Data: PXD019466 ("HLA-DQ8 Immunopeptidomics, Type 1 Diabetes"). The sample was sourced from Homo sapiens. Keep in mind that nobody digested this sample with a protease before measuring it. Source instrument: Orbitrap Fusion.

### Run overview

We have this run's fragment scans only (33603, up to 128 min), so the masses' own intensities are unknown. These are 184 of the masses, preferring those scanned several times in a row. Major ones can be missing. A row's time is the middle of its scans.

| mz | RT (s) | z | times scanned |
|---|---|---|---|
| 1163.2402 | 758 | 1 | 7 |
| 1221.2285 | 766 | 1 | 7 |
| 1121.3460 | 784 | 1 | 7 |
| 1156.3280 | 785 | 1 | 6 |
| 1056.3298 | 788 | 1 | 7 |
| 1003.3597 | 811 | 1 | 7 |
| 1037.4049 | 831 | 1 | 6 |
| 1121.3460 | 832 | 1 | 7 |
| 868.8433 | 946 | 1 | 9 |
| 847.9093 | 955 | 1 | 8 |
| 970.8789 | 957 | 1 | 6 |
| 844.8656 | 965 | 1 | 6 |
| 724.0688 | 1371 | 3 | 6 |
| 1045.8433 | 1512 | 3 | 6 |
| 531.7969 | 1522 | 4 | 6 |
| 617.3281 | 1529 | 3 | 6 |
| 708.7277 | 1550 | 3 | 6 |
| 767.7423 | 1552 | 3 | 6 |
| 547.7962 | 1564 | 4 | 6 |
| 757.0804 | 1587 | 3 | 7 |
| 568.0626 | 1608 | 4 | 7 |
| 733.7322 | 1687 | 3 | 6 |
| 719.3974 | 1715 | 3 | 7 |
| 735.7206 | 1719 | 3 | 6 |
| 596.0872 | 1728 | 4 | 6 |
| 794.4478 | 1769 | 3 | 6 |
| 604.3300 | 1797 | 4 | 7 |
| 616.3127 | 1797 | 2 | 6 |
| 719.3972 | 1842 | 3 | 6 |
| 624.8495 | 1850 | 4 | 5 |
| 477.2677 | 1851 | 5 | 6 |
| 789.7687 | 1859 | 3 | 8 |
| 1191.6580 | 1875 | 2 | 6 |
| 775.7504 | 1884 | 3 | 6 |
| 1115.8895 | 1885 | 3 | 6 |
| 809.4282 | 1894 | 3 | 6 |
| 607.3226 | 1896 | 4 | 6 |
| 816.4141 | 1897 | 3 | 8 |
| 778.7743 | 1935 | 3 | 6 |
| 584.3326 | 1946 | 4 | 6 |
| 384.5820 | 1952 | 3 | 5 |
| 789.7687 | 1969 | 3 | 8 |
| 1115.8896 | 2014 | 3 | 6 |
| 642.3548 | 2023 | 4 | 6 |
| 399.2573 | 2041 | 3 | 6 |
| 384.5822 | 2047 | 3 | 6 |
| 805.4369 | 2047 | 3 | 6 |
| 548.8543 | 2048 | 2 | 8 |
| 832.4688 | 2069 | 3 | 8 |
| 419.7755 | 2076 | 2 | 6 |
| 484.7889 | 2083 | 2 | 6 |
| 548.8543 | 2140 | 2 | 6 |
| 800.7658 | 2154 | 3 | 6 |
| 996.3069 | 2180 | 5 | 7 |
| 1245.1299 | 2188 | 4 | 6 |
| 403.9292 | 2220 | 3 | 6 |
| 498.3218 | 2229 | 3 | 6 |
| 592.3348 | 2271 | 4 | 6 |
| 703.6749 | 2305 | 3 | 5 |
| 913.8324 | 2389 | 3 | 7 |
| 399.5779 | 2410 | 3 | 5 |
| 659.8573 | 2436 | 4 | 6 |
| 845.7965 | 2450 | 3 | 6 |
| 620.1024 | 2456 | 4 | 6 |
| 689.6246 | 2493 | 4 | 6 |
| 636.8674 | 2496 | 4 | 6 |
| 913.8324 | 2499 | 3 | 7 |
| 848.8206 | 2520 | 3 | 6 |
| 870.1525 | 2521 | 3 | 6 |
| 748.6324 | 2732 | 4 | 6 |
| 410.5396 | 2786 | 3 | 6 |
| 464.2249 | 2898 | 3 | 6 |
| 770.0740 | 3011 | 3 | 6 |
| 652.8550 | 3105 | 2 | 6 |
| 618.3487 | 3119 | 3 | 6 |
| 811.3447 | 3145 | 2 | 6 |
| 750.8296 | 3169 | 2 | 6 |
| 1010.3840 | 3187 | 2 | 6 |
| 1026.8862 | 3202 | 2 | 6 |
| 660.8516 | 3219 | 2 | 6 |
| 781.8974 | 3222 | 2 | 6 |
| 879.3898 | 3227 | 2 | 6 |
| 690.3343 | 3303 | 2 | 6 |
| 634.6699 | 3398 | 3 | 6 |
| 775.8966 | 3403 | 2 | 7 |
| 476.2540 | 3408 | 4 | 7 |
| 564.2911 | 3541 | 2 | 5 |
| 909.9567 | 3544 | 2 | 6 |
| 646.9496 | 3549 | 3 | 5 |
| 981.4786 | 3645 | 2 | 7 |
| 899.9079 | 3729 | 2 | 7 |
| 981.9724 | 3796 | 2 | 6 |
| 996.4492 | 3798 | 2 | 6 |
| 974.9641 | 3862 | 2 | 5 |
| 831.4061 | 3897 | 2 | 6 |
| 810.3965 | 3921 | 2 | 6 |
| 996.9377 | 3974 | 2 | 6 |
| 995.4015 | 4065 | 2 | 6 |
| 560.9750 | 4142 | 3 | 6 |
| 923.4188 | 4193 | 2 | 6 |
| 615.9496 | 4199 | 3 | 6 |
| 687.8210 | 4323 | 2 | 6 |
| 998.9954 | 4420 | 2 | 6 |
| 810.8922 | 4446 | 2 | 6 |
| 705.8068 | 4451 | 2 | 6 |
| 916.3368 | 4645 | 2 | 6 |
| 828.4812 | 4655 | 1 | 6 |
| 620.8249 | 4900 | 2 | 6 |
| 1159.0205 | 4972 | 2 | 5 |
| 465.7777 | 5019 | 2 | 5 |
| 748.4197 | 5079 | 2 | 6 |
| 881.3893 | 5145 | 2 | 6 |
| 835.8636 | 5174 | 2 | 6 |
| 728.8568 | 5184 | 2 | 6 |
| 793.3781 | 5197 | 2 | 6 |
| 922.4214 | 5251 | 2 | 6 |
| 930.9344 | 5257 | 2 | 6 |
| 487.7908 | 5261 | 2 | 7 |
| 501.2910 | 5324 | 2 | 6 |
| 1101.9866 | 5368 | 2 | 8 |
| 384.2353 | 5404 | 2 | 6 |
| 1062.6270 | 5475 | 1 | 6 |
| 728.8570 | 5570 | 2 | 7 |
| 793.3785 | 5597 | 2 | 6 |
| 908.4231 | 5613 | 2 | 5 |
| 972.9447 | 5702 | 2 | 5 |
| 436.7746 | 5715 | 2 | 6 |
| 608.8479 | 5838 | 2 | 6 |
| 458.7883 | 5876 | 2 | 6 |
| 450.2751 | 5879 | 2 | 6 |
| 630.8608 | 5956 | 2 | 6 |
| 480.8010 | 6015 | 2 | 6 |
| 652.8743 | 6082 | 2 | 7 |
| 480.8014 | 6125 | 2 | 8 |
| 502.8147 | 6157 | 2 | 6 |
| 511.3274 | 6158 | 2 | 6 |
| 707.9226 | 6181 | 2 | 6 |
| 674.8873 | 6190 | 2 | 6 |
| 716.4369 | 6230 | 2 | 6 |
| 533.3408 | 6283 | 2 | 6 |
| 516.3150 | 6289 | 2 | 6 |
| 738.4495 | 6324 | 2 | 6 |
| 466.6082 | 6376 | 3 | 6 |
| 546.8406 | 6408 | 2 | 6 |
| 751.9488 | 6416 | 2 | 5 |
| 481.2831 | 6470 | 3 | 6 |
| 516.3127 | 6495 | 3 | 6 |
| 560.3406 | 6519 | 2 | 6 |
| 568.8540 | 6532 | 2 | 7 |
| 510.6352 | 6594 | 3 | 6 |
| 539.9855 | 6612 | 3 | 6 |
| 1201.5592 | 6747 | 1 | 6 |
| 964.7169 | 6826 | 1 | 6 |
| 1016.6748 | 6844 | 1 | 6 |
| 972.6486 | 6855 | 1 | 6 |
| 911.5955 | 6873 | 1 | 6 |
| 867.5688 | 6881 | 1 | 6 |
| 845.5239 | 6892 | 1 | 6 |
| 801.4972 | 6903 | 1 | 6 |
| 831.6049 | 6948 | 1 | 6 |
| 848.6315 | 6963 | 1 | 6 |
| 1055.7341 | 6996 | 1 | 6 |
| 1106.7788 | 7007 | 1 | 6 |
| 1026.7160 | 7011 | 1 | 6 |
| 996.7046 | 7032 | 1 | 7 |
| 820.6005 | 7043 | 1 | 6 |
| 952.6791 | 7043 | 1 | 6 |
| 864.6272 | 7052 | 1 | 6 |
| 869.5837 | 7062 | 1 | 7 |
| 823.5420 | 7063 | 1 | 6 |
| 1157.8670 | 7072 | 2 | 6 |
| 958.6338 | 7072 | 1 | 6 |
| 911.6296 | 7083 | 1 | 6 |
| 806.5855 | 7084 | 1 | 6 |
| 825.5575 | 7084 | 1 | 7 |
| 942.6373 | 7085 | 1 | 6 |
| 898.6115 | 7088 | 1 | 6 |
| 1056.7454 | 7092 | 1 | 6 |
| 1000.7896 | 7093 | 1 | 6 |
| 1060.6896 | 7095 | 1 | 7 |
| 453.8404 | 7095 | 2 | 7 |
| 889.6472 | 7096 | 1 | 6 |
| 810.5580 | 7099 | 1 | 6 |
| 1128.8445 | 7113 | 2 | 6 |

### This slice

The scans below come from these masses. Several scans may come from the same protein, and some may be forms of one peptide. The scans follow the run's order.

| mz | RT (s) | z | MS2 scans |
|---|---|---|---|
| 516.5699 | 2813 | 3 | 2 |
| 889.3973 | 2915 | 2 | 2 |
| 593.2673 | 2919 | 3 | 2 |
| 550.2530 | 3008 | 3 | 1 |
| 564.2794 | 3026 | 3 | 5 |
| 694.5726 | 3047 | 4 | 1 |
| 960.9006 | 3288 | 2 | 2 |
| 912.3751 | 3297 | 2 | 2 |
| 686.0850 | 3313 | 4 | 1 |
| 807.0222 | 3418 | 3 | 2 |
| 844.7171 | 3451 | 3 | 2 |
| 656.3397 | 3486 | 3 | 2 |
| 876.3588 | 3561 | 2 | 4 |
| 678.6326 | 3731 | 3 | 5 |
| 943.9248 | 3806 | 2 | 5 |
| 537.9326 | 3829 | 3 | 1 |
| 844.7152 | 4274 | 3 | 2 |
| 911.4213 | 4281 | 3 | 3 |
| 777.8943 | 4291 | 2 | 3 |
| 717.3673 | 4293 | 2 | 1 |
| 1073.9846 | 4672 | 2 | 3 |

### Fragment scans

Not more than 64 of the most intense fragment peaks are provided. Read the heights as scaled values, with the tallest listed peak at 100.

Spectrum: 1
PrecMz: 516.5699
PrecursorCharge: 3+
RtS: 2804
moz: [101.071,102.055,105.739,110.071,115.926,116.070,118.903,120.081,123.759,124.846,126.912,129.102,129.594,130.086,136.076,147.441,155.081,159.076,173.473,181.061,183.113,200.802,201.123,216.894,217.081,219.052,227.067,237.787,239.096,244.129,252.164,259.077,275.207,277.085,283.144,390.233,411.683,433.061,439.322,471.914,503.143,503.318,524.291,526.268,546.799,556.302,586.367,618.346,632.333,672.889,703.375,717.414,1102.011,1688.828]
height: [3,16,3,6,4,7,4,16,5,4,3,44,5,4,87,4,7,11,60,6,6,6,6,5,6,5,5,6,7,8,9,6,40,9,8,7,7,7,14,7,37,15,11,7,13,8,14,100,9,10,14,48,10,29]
Best candidate: EDEM[+15.9949]FYVDLDKK (0.90)
Protein: HLA class II histocompatibility antigen, DP alpha 1 chain (HLA-DPA1, P20036)
Identified fragments:
  618.346 y5
  136.076 Imm-Y
  717.414 y6
  129.102 y1-H2O
  275.207 y2
  503.143 b4-H2O
  120.081 Imm-F
  102.055 a1
  503.318 y4
  252.164 y4 2+
  277.085 int EM[+15.9949]
  244.129 int DK
  390.233 y3
  259.077 int EM[+15.9949]-H2O
  217.081 a2
  227.067 b2-H2O
  129.594 y2-NH3 2+
  130.086 y1-NH3

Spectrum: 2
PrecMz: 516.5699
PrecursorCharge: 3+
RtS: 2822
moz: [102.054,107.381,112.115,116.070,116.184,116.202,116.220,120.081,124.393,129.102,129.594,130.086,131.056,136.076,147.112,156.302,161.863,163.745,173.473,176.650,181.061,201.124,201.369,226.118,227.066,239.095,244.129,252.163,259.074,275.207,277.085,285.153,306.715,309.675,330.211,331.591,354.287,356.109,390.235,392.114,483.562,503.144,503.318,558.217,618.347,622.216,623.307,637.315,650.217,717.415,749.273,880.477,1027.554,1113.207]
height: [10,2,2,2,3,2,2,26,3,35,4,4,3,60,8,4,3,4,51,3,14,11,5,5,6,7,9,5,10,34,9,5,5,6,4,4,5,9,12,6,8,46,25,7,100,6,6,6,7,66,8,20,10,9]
The same precursor as scan 1 and at about the same time. The peaks in common include that scan's y2, y3, y4, y4 2+, y5 and y6.
Best candidate: EDEM[+15.9949]FYVDLDKK (0.99)
Protein: HLA class II histocompatibility antigen, DP alpha 1 chain (HLA-DPA1, P20036)
Identified fragments:
  618.347 y5
  717.415 y6
  136.076 Imm-Y
  503.144 b4-H2O
  129.102 y1-H2O
  275.207 y2
  120.081 Imm-F
  503.318 y4
  880.477 y7
  390.235 y3
  1027.554 y8
  259.074 int EM[+15.9949]-H2O
  102.054 a1
  277.085 int EM[+15.9949]
  356.109 b3-H2O
  244.129 int DK
  147.112 y1
  650.217 b5-H2O
  227.066 b2-H2O
  392.114 int DEM[+15.9949]
  309.675 y5 2+
  252.163 y4 2+
  129.594 y2-NH3 2+
  130.086 y1-NH3

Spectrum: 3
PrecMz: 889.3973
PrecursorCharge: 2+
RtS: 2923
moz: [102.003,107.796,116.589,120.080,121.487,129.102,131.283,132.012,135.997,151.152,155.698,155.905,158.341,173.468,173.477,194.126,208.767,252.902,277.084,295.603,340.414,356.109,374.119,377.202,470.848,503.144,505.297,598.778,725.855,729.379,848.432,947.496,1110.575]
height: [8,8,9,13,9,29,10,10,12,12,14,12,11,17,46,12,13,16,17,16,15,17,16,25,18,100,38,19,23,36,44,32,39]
Compared with scan 1, the neutral mass is about 230.09 Da heavier. Shifted by that mass: scan 1's y2 to 505.297 (y4 here), y5 to 848.432 (y7 here), y6 to 947.496 (y8 here).
Best candidate: EDEM[+15.9949]FYVDLDKKET (0.90)
Protein: HLA class II histocompatibility antigen, DP alpha 1 chain (HLA-DPA1, P20036)
Identified fragments:
  503.144 b4-H2O
  848.432 y7
  1110.575 y9
  505.297 y4
  947.496 y8
  377.202 y3
  356.109 b3-H2O
  277.084 int EM[+15.9949]
  374.119 b3
  120.080 Imm-F

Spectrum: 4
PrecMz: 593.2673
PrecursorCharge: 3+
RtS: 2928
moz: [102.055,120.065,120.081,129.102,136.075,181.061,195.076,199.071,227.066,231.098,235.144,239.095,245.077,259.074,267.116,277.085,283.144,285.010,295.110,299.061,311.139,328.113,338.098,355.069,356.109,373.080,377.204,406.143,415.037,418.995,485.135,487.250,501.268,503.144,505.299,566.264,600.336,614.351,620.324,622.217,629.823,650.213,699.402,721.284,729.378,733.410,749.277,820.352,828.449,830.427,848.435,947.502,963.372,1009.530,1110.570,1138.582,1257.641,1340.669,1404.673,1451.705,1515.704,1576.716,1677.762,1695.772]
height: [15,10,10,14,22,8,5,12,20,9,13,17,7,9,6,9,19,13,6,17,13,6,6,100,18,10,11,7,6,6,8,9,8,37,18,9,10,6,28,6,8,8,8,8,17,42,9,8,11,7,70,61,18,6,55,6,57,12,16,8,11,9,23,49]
Same neutral mass as scan 3, at another charge and at about the same time. Shared peaks include that scan's y3, y4, y7, y8 and y9.
Best candidate: EDEM[+15.9949]FYVDLDKKET (0.99)
Protein: HLA class II histocompatibility antigen, DP alpha 1 chain (HLA-DPA1, P20036)
Identified fragments:
  848.435 y7
  947.502 y8
  1257.641 y10
  1110.570 y9
  733.410 y6
  503.144 b4-H2O
  620.324 y5
  136.075 Imm-Y
  227.066 b2-H2O
  283.144 int FY-CO
  505.299 y4
  356.109 b3-H2O
  1404.673 y11
  102.055 a1
  311.139 int FY
  1340.669 y11-CH4SO
  1515.704 y12-H2O
  377.204 y3
  120.065 y1
  120.081 Imm-F
  231.098 y2-H2O
  277.085 int EM[+15.9949]
  259.074 int EM[+15.9949]-H2O
  501.268 int DKKE
  650.213 b5-H2O
  830.427 y7-H2O
  245.077 b2
  267.116 int M[+15.9949]F-CO
  295.110 int M[+15.9949]F

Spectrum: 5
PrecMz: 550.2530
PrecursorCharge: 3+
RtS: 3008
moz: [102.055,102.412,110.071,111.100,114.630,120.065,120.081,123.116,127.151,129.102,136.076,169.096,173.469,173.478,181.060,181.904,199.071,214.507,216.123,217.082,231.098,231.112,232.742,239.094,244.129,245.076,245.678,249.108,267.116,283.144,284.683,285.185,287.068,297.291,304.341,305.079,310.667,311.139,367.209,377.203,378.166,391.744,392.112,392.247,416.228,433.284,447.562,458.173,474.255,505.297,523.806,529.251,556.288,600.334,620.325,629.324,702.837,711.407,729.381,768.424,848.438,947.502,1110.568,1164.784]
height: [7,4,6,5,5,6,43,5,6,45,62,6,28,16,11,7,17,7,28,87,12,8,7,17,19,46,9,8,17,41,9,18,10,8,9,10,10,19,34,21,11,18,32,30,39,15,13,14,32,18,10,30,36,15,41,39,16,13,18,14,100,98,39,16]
Compared with scan 3, the neutral mass is about 129.04 Da lighter. Shared peaks include that scan's y3, y4, y7, y8 and y9. Shifted by that mass: that scan's b3 to 245.076 (b2 here).
Best candidate: DEM[+15.9949]FYVDLDKKET (0.99)
Protein: HLA class II histocompatibility antigen, DP alpha 1 chain (HLA-DPA1, P20036)
Identified fragments:
  848.438 y7
  947.502 y8
  217.082 a2
  136.076 Imm-Y
  245.076 b2
  120.081 Imm-F
  620.325 y5
  283.144 int FY-CO
  629.324 y10 2+
  1110.568 y9
  367.209 y6 2+
  392.112 b3
  474.255 y8 2+
  377.203 y3
  244.129 int DK
  311.139 int FY
  505.297 y4
  702.837 y11 2+
  458.173 int M[+15.9949]FY
  231.098 y2-H2O
  378.166 int YVD
  310.667 y5 2+
  249.108 y2
  102.055 y1-H2O
  120.065 y1

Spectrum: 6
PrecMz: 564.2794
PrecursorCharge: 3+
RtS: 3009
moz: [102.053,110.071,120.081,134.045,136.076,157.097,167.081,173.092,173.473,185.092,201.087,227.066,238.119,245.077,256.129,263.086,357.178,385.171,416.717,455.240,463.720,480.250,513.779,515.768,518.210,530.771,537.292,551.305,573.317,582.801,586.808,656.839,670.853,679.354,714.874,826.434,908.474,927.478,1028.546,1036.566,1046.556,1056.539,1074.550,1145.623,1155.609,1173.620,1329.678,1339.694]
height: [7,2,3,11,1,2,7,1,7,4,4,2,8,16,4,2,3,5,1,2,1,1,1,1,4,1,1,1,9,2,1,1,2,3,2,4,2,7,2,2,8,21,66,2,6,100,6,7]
Best candidate: HKFHYLTFVPSAED (0.99)
Protein: HLA class II histocompatibility antigen, DP alpha 1 chain (HLA-DPA1, P20036)
Identified fragments:
  1173.620 b9
  1074.550 b8
  1056.539 b8-H2O
  245.077 y2-H2O
  134.045 y1
  1046.556 a8
  238.119 int PSA-H2O
  927.478 b7
  167.081 int PS-H2O
  1339.694 b11-H2O
  1155.609 b9-H2O
  385.171 int PSAE
  518.210 y5
  256.129 int PSA
  201.087 int AE
  185.092 int PS
  826.434 b6
  357.178 b5 2+
  679.354 b11 2+
  120.081 Imm-F
  263.086 y2
  110.071 Imm-H
  157.097 int PS-CO
  1145.623 a9
  714.874 b12 2+
  455.240 b7-H2O 2+
  173.092 int AE-CO
  136.076 Imm-Y

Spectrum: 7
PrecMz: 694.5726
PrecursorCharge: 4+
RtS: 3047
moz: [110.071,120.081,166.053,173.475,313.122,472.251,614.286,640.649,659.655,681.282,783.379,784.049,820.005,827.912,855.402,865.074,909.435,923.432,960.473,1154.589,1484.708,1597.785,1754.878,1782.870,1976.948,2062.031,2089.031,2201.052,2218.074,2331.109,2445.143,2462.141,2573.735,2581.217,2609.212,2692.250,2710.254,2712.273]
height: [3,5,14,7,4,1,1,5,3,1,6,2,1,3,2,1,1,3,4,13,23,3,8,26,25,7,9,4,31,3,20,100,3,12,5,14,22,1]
Best candidate: RSLDRNLPSDSQDLGQHGLEEDFM[+15.9949] (0.90)
Protein: Serglycin (SRGN, P10124)
Identified fragments:
  1782.870 b16
  1976.948 b18
  1484.708 b13
  2445.143 b22-H2O
  166.053 y1
  1154.589 b10
  1754.878 a16
  783.379 b21 3+
  120.081 Imm-F
  640.649 b17 3+
  2201.052 b20-H2O
  960.473 b17 2+
  313.122 y2
  827.912 b15 2+
  2331.109 b21-NH3
  659.655 b18 3+
  1597.785 b14
  110.071 Imm-H
  472.251 b4

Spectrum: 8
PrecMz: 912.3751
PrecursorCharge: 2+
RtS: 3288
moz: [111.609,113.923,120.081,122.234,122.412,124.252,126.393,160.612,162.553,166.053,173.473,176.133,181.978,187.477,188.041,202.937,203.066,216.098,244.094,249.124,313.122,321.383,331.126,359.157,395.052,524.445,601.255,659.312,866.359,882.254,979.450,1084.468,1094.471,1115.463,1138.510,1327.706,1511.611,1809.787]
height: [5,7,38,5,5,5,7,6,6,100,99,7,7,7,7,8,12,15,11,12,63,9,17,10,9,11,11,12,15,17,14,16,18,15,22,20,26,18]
Relative to scan 7, the neutral mass is about 951.53 Da lighter. The peaks in common include scan 7's y1 and y2. Moved by the same mass: that scan's b10 to 203.066 (b2 here).
Best candidate: SDSQDLGQHGLEEDFM[+15.9949] (0.90)
Protein: Serglycin (SRGN, P10124)
Identified fragments:
  166.053 y1
  313.122 y2
  120.081 Imm-F
  1511.611 b14
  1138.510 b11
  331.126 int DSQ
  203.066 b2
  249.124 y2-CH4SO

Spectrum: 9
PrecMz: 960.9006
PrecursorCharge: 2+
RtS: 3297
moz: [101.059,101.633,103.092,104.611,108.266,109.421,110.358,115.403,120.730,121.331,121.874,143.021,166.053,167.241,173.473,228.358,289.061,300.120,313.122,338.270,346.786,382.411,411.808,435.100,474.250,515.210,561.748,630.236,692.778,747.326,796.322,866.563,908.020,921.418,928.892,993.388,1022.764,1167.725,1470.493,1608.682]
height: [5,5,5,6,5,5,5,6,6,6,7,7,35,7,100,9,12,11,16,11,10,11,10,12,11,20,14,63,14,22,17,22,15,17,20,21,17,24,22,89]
Against scan 8, the neutral mass is about 97.05 Da heavier. Recurring here: scan 8's y1 and y2. Moved by the same mass: scan 8's b2 to 300.120 (b3 here), b14 to 1608.682 (b15 here).
Best candidate: PSDSQDLGQHGLEEDFM[+15.9949] (0.99)
Protein: Serglycin (SRGN, P10124)
Identified fragments:
  1608.682 b15
  630.236 b6
  166.053 y1
  747.326 b14 2+
  993.388 y8
  515.210 b5
  796.322 b15-NH3 2+
  313.122 y2
  561.748 b11 2+
  300.120 b3

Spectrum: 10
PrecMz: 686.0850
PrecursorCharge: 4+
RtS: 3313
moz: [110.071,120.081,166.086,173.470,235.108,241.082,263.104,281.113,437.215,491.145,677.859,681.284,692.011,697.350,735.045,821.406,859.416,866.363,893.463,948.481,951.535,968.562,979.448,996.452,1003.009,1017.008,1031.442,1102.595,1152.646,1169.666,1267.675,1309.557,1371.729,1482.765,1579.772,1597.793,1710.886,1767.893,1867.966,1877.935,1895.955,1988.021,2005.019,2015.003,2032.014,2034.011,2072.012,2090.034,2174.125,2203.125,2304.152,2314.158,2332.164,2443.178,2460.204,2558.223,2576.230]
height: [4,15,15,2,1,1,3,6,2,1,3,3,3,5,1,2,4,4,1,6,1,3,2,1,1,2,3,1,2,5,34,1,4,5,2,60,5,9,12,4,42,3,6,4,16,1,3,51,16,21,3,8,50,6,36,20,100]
Best candidate: LRSLDRNLPSDSQDLGQHGLEEDF (0.99)
Protein: Serglycin (SRGN, P10124)
Identified fragments:
  2576.230 b23
  1597.793 b14
  2090.034 b19
  2332.164 b21
  1895.955 b17
  1267.675 b11
  2203.125 b20
  2558.223 b23-H2O
  166.086 y1
  120.081 Imm-F
  1867.966 a17
  1767.893 b16
  2314.158 b21-H2O
  2443.178 b22-H2O
  281.113 y2
  948.481 b17 2+
  1482.765 b13
  1710.886 b15
  697.350 b19 3+
  859.416 b23 3+
  110.071 Imm-H
  2015.003 b18-H2O
  1877.935 b17-H2O
  2072.012 b19-H2O
  677.859 b12 2+
  263.104 y2-H2O
  1031.442 y9
  968.562 b8
  1017.008 b18 2+
  1579.772 b14-H2O
  1152.646 b10
  437.215 int HGLE
  951.535 b8-NH3
  735.045 b20 3+

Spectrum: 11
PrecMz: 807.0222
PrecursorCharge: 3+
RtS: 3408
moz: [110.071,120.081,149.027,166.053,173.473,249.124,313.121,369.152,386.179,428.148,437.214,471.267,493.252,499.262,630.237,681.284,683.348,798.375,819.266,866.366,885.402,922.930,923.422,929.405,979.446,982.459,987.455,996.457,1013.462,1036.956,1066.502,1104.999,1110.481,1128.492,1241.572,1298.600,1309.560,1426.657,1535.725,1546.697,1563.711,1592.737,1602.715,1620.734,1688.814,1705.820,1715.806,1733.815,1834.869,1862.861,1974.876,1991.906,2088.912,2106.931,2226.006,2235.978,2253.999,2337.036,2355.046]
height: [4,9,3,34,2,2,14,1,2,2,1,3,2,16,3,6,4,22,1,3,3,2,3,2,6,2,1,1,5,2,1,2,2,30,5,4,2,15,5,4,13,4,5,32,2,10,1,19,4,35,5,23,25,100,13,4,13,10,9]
Compared with scan 7, the neutral mass is about 356.22 Da lighter. The peaks in common include that scan's y1 and y2. Shifted by that mass: scan 7's b10 to 798.375 (b7 here), b13 to 1128.492 (b10 here), b14 to 1241.572 (b11 here), b16 to 1426.657 (b13 here), b18 to 1620.734 (b15 here).
Best candidate: DRNLPSDSQDLGQHGLEEDFM[+15.9949] (0.99)
Protein: Serglycin (SRGN, P10124)
Identified fragments:
  2106.931 b19
  1862.861 b17
  166.053 y1
  1620.734 b15
  1128.492 b10
  2088.912 b19-H2O
  1991.906 b18
  798.375 b7
  1733.815 b16
  499.262 b4
  1426.657 b13
  313.121 y2
  1563.711 b14
  2226.006 a20
  2253.999 b20
  1705.820 a16
  120.081 Imm-F
  1535.725 a14
  1241.572 b11
  1602.715 b15-H2O
  1974.876 b18-NH3
  1013.462 b9
  1546.697 b14-NH3
  683.348 b6
  2235.978 b20-H2O
  110.071 Imm-H
  1298.600 b12
  1592.737 a15
  1834.869 a17
  630.237 int PSDSQD
  471.267 a4
  885.402 b8
  923.422 b17-NH3 2+
  386.179 b3
  249.124 y2-CH4SO
  1110.481 b10-H2O
  922.930 b17-H2O 2+
  428.148 y3
  929.405 y8-CH4SO
  1715.806 b16-H2O
  996.457 b18 2+
  369.152 b3-NH3
  437.214 int HGLE
  987.455 b18-H2O 2+

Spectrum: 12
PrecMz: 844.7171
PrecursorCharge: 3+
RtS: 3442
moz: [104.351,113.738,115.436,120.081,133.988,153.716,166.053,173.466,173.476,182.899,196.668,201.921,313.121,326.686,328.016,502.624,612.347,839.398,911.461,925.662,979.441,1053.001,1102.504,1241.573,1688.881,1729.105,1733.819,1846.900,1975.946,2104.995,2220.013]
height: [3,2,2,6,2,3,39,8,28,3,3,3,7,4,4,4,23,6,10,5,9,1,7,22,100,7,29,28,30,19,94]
Against scan 11, the neutral mass is about 113.08 Da heavier. Shared peaks include that scan's y1 and y2. Moved by the same mass: scan 11's b4 to 612.347 (b5 here), b7 to 911.461 (b8 here), b10 to 1241.573 (b11 here), b15 to 1733.819 (b16 here), b16 to 1846.900 (b17 here).
Best candidate: LDRNLPSDSQDLGQHGLEEDFM[+15.9949] (0.90)
Protein: Serglycin (SRGN, P10124)
Identified fragments:
  2220.013 b20
  166.053 y1
  1975.946 b18
  1733.819 b16
  1846.900 b17
  612.347 b5
  1241.573 b11
  2104.995 b19
  911.461 b8
  313.121 y2
  120.081 Imm-F
  1053.001 b19 2+

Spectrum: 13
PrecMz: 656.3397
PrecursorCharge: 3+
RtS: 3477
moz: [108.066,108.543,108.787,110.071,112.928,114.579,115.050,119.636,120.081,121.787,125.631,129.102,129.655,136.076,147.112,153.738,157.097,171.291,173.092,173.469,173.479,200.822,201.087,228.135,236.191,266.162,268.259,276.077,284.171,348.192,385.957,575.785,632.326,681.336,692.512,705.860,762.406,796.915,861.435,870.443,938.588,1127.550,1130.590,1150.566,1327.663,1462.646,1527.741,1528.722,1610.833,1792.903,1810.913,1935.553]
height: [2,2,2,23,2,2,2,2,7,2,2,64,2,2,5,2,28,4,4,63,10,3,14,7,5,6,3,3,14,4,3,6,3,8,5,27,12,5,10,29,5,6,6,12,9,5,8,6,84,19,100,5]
Best candidate: GVAESLFLPRTDYSFHK (0.99)
Protein: HLA class II histocompatibility antigen, DP alpha 1 chain (HLA-DPA1, P20036)
Identified fragments:
  1810.913 y15
  1610.833 y13
  129.102 a2
  870.443 y14 2+
  157.097 b2
  705.860 y11 2+
  110.071 Imm-H
  1792.903 y15-H2O
  284.171 y2
  201.087 int AE
  1150.566 y9
  762.406 y12 2+
  861.435 y14-H2O 2+
  681.336 y5
  120.081 Imm-F
  228.135 b3
  266.162 y2-H2O
  575.785 y9 2+
  147.112 y1
  796.915 y13-H2O 2+
  173.092 int AE-CO
  348.192 int SLF
  632.326 y10 2+
  136.076 Imm-Y

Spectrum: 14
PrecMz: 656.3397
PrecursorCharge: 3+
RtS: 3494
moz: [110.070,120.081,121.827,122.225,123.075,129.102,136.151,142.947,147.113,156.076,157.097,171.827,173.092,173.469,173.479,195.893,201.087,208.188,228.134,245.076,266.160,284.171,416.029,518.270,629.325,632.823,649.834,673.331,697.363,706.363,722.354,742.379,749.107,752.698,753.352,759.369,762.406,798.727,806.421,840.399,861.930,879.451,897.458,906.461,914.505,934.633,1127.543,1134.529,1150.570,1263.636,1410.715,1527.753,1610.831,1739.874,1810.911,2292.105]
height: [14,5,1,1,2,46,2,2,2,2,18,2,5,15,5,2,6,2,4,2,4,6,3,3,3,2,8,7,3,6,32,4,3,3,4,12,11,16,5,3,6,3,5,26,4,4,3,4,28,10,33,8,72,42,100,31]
The same precursor as scan 13 and at about the same time. The peaks in common include scan 13's b2, b3, y1, y2, y9, y12 2+, y13 and y15.
Best candidate: GVAESLFLPRTDYSFHK (0.99)
Protein: HLA class II histocompatibility antigen, DP alpha 1 chain (HLA-DPA1, P20036)
Identified fragments:
  1810.911 y15
  1610.831 y13
  129.102 a2
  1739.874 y14
  1410.715 y11
  1150.570 y9
  157.097 b2
  110.070 Imm-H
  762.406 y12 2+
  1263.636 y10
  284.171 y2
  861.930 y14-NH3 2+
  201.087 int AE
  120.081 Imm-F
  173.092 int AE-CO
  266.160 y2-H2O
  228.134 b3
  914.505 b9
  518.270 y4
  147.113 y1

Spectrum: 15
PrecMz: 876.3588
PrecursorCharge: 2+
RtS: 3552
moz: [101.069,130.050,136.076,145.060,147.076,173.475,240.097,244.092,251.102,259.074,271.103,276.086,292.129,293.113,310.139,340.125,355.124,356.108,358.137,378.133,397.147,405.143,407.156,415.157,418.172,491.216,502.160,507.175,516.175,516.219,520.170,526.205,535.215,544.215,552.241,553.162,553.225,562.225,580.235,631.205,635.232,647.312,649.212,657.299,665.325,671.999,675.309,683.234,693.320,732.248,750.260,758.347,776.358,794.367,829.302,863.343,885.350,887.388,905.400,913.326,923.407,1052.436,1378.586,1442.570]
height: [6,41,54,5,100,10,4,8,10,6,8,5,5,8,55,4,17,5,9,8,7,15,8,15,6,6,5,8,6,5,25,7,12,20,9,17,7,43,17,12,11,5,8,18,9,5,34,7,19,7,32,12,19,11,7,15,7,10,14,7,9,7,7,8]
Best candidate: SGSGSGFLTEM[+15.9949]EQDYQ (0.99)
Protein: Serglycin (SRGN, P10124)
Identified fragments:
  147.076 y1
  310.139 y2
  136.076 Imm-Y
  562.225 b7-H2O
  130.050 y1-NH3
  675.309 b8-H2O
  520.170 int M[+15.9949]EQD
  776.358 b9-H2O
  693.320 b8
  580.235 b7
  415.157 b6-H2O
  405.143 int M[+15.9949]EQ
  905.400 b10-H2O
  535.215 y4-H2O
  794.367 b9
  923.407 b10
  665.325 a8
  552.241 a7
  358.137 b5-H2O
  271.103 b4-H2O
  293.113 y2-NH3
  1442.570 b14
  507.175 int TEM[+15.9949]E
  244.092 int QD
  407.156 y3-H2O
  378.133 int TEM[+15.9949]
  1052.436 b11-H2O
  829.302 y6
  553.225 y4
  101.069 Imm-Q
  491.216 int LTEM[+15.9949]
  145.060 b2
  292.129 y2-H2O

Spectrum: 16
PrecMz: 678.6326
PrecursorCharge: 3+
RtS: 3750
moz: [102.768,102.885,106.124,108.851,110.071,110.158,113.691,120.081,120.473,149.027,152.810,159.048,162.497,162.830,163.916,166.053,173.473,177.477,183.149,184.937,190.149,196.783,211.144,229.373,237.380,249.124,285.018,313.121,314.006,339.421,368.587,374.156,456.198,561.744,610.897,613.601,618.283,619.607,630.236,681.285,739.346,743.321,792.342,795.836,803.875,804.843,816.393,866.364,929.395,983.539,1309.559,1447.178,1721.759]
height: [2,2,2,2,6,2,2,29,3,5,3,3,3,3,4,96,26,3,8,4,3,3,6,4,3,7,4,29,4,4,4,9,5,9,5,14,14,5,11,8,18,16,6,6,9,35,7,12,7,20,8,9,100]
Compared with scan 9, the neutral mass is about 113.09 Da heavier. Recurring here: that scan's y1 and y2. Shifted by that mass, divided by the ion's charge: scan 9's b6 to 743.321 (b7 here), b11 2+ to 618.283 (b12 2+ here), b14 2+ to 803.875 (b15 2+ here), b15 to 1721.759 (b16 here).
Best candidate: LPSDSQDLGQHGLEEDFM[+15.9949] (0.90)
Protein: Serglycin (SRGN, P10124)
Identified fragments:
  1721.759 b16
  166.053 y1
  120.081 Imm-F
  313.121 y2
  739.346 b14 2+
  743.321 b7
  618.283 b12 2+
  630.236 int PSDSQD
  803.875 b15 2+
  183.149 a2
  249.124 y2-CH4SO
  929.395 y8-CH4SO
  792.342 y7-CH4SO
  110.071 Imm-H
  211.144 b2

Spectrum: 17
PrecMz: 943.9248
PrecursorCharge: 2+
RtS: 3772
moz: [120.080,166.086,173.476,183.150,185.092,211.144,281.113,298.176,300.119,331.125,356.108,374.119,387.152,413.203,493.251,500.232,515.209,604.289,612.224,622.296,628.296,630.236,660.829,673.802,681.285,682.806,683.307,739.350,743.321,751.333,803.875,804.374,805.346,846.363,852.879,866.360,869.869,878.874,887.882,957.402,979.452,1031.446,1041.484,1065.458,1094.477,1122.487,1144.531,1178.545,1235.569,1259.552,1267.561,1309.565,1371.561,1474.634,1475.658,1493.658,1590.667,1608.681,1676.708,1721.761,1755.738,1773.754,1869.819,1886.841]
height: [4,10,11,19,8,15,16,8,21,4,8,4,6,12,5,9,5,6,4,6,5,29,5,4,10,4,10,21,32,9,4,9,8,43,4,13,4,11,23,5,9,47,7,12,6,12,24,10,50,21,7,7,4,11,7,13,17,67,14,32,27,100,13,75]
Relative to scan 10, this peptide measures about 854.48 Da lighter. Recurring here: that scan's y1, y2 and y9. Moved by the same mass: scan 10's b10 to 298.176 (b3 here), b11 to 413.203 (b4 here), b13 to 628.296 (b6 here), b14 to 743.321 (b7 here), b17 to 1041.484 (b10 here).
Best candidate: LPSDSQDLGQHGLEEDF (0.99)
Protein: Serglycin (SRGN, P10124)
Identified fragments:
  1773.754 y16
  1886.841 precursor
  1235.569 b12
  1031.446 y9
  846.363 y7
  1721.761 b16
  743.321 b7
  630.236 int PSDSQD
  1755.738 y16-H2O
  1144.531 y10
  300.119 int PSD
  1259.552 y11
  739.350 b14 2+
  183.150 a2
  281.113 y2
  211.144 b2
  1676.708 y15
  413.203 b4
  1474.634 y13
  878.874 y16-NH3 2+
  1178.545 b11
  166.086 y1
  500.232 b5
  356.108 int EED-H2O
  185.092 int PS
  298.176 b3
  1041.484 b10
  387.152 int PSDS
  515.209 int PSDSQ
  957.402 y8-NH3
  628.296 b6
  803.875 b15 2+
  852.879 b16-NH3 2+
  374.119 int EED
  120.080 Imm-F
  331.125 int DSQ

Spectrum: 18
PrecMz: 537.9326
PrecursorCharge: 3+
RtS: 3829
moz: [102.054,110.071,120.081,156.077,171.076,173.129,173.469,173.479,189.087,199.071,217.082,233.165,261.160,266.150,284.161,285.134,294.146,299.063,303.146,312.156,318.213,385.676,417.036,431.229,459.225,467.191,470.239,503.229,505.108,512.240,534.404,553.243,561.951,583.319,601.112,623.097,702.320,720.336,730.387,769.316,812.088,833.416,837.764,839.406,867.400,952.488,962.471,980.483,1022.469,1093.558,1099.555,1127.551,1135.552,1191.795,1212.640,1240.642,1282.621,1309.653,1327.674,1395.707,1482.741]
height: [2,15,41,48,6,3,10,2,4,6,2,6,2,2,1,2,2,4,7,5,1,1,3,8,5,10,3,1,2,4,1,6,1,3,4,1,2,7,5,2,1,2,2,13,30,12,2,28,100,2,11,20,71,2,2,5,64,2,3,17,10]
Best candidate: ESLFLPRTDYSFH (0.99)
Protein: HLA class II histocompatibility antigen, DP alpha 1 chain (HLA-DPA1, P20036)
Identified fragments:
  1022.469 y8
  1135.552 y9
  1282.621 y10
  156.077 y1
  120.081 Imm-F
  1395.707 y11
  110.071 Imm-H
  1482.741 y12
  303.146 y2
  720.336 int PRTDYS
  553.243 y4
  199.071 b2-H2O
  233.165 int LF-CO
  459.225 b4-H2O
  312.156 b3-H2O
  189.087 a2
  470.239 int PRTD
  261.160 int LF
  769.316 y6
  1309.653 b11
  285.134 y2-H2O
  102.054 a1
  217.082 b2
  503.229 y8-NH3 2+

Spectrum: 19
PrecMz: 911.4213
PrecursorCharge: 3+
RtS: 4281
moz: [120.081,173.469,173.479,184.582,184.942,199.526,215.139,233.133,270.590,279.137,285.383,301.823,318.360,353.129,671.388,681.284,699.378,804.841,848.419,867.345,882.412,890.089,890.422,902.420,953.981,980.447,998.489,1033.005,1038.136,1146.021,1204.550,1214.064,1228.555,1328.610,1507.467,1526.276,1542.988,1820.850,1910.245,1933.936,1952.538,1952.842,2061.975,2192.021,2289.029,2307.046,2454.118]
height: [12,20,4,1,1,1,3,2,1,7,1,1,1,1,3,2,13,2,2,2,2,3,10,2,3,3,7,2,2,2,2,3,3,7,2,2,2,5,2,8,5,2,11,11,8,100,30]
Best candidate: SLDRNLPSDSQDLGQHGLEEDFM[+15.9949]L (0.90)
Protein: Serglycin (SRGN, P10124)
Identified fragments:
  2307.046 b21
  2454.118 b22
  699.378 b6
  120.081 Imm-F
  2192.021 b20
  2289.029 b21-H2O
  1933.936 b18
  279.137 y2
  1328.610 b12
  998.489 b9
  1820.850 b17
  890.089 precursor-CH4SO 3+
  215.139 y2-CH4SO
  671.388 a6
  882.412 b16 2+
  902.420 b17-NH3 2+

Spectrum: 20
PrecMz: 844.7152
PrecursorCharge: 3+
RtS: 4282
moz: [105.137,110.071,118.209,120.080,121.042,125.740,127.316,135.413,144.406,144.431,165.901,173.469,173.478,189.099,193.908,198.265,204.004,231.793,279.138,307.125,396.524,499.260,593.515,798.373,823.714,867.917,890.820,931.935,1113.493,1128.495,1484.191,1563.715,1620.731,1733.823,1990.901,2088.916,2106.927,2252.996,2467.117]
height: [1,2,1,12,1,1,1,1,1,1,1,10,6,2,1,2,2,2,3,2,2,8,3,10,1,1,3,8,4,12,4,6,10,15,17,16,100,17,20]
Relative to scan 11, the neutral mass is about 113.08 Da heavier. Shared peaks include that scan's b4, b7, b10, b14, b15, b16 and b19. Shifted by that mass: scan 11's y1 to 279.138 (y2 here).
Best candidate: DRNLPSDSQDLGQHGLEEDFM[+15.9949]L (0.90)
Protein: Serglycin (SRGN, P10124)
Identified fragments:
  2106.927 b19
  2088.916 b19-H2O
  1733.823 b16
  1128.495 b10
  120.080 Imm-F
  798.373 b7
  1620.731 b15
  931.935 b17 2+
  499.260 b4
  1563.715 b14
  279.138 y2
  110.071 Imm-H

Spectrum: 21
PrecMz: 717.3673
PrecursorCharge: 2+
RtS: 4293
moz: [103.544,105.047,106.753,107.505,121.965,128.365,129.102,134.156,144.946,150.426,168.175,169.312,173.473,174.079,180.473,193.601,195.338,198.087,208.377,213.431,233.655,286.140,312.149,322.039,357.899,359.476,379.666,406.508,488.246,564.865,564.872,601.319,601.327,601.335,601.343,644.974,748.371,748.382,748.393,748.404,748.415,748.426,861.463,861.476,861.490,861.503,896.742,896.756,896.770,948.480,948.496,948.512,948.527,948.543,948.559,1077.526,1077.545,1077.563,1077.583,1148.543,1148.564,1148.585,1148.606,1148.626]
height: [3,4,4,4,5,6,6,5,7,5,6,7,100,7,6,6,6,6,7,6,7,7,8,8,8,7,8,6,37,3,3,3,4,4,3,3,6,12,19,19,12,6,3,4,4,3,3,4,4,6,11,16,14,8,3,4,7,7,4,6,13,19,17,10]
Best candidate: EGVAESLFLPRTD (0.99)
Protein: HLA class II histocompatibility antigen, DP alpha 1 chain (HLA-DPA1, P20036)
Identified fragments:
  488.246 y4
  748.404 y6
  1148.585 y10
  948.512 y8
  286.140 b3
  1077.563 y9
  601.327 y5
  861.476 y7

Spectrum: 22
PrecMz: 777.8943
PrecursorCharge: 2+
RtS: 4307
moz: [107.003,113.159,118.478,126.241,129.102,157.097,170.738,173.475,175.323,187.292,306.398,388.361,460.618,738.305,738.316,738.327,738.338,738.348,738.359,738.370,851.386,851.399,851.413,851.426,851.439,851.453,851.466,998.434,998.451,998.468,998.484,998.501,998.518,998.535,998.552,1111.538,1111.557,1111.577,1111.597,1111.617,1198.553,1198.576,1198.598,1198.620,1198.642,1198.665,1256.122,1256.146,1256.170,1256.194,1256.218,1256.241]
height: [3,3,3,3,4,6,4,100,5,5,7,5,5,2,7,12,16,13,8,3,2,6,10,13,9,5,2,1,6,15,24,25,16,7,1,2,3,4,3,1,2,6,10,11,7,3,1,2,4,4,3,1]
Against scan 13, the neutral mass is about 412.22 Da lighter. Recurring here: that scan's b2. Shifted by that mass: that scan's y9 to 738.338 (y6 here), y13 to 1198.620 (y10 here).
Best candidate: GVAESLFLPRTDYS (0.90)
Protein: HLA class II histocompatibility antigen, DP alpha 1 chain (HLA-DPA1, P20036)
Identified fragments:
  998.501 y8
  738.338 y6
  851.426 y7
  1198.620 y10
  157.097 b2
  129.102 a2
  1111.577 y9

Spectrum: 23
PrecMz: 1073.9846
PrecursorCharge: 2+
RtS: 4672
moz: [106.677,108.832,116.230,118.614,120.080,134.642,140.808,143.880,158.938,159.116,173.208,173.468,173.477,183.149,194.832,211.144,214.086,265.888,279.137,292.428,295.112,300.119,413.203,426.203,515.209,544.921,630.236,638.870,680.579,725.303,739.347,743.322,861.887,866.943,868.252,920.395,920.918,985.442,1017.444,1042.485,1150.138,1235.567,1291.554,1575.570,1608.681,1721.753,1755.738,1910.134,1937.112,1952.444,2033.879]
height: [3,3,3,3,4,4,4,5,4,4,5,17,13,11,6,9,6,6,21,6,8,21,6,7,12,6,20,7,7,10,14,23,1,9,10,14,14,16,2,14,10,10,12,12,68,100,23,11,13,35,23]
Relative to scan 16, the neutral mass is about 113.08 Da heavier. The peaks in common include scan 16's b2, b7, b14 2+ and b16. Shifted by that mass: that scan's y1 to 279.137 (y2 here), y2 to 426.203 (y3 here).
Best candidate: LPSDSQDLGQHGLEEDFM[+15.9949]L (0.99)
Protein: Serglycin (SRGN, P10124)
Identified fragments:
  1721.753 b16
  743.322 b7
  2033.879 y18
  279.137 y2
  300.119 int PSD
  630.236 int PSDSQD
  985.442 y18-CH4SO 2+
  739.347 b14 2+
  1042.485 y9-CH4SO
  515.209 int PSDSQ
  1291.554 y11
  183.149 a2
  1235.567 b12
  725.303 b7-H2O
  211.144 b2
  426.203 y3
  413.203 b4
  120.080 Imm-F
  1017.444 y18 2+

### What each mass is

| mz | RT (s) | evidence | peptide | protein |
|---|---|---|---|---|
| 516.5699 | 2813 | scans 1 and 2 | EDEM[+15.9949]FYVDLDKK | HLA-DPA1 |
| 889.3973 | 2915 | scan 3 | EDEM[+15.9949]FYVDLDKKET | HLA-DPA1 |
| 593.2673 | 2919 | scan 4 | EDEM[+15.9949]FYVDLDKKET | HLA-DPA1 |
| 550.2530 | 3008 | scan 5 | DEM[+15.9949]FYVDLDKKET | HLA-DPA1 |
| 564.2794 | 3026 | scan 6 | HKFHYLTFVPSAED | HLA-DPA1 |
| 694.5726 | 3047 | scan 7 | RSLDRNLPSDSQDLGQHGLEEDFM[+15.9949] | SRGN |
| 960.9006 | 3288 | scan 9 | PSDSQDLGQHGLEEDFM[+15.9949] | SRGN |
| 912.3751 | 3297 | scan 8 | SDSQDLGQHGLEEDFM[+15.9949] | SRGN |
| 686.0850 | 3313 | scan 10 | LRSLDRNLPSDSQDLGQHGLEEDF | SRGN |
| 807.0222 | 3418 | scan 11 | DRNLPSDSQDLGQHGLEEDFM[+15.9949] | SRGN |
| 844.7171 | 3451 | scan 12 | LDRNLPSDSQDLGQHGLEEDFM[+15.9949] | SRGN |
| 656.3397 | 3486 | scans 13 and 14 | GVAESLFLPRTDYSFHK | HLA-DPA1 |
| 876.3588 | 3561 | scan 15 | SGSGSGFLTEM[+15.9949]EQDYQ | SRGN |
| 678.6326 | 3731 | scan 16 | LPSDSQDLGQHGLEEDFM[+15.9949] | SRGN |
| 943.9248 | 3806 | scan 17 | LPSDSQDLGQHGLEEDF | SRGN |
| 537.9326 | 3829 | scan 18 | ESLFLPRTDYSFH | HLA-DPA1 |
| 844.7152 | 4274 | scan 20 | DRNLPSDSQDLGQHGLEEDFM[+15.9949]L | SRGN |
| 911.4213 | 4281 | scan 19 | SLDRNLPSDSQDLGQHGLEEDFM[+15.9949]L | SRGN |
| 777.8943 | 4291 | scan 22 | GVAESLFLPRTDYS | HLA-DPA1 |
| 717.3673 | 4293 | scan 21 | EGVAESLFLPRTD | HLA-DPA1 |
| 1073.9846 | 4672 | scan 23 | LPSDSQDLGQHGLEEDFM[+15.9949]L | SRGN |

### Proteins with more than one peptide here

- Scans 1, 2, 3, 4, 5, 6, 13, 14, 18, 21 and 22: 8 peptides of HLA class II histocompatibility antigen, DP alpha 1 chain (HLA-DPA1, P20036). These scans cover residues 59-72 and 161-190 of its 260 residues.
- Scans 7, 8, 9, 10, 11, 12, 15, 16, 17, 19, 20 and 23: 12 peptides of Serglycin (SRGN, P10124). These scans cover residues 106-121 and 133-158 of its 158 residues.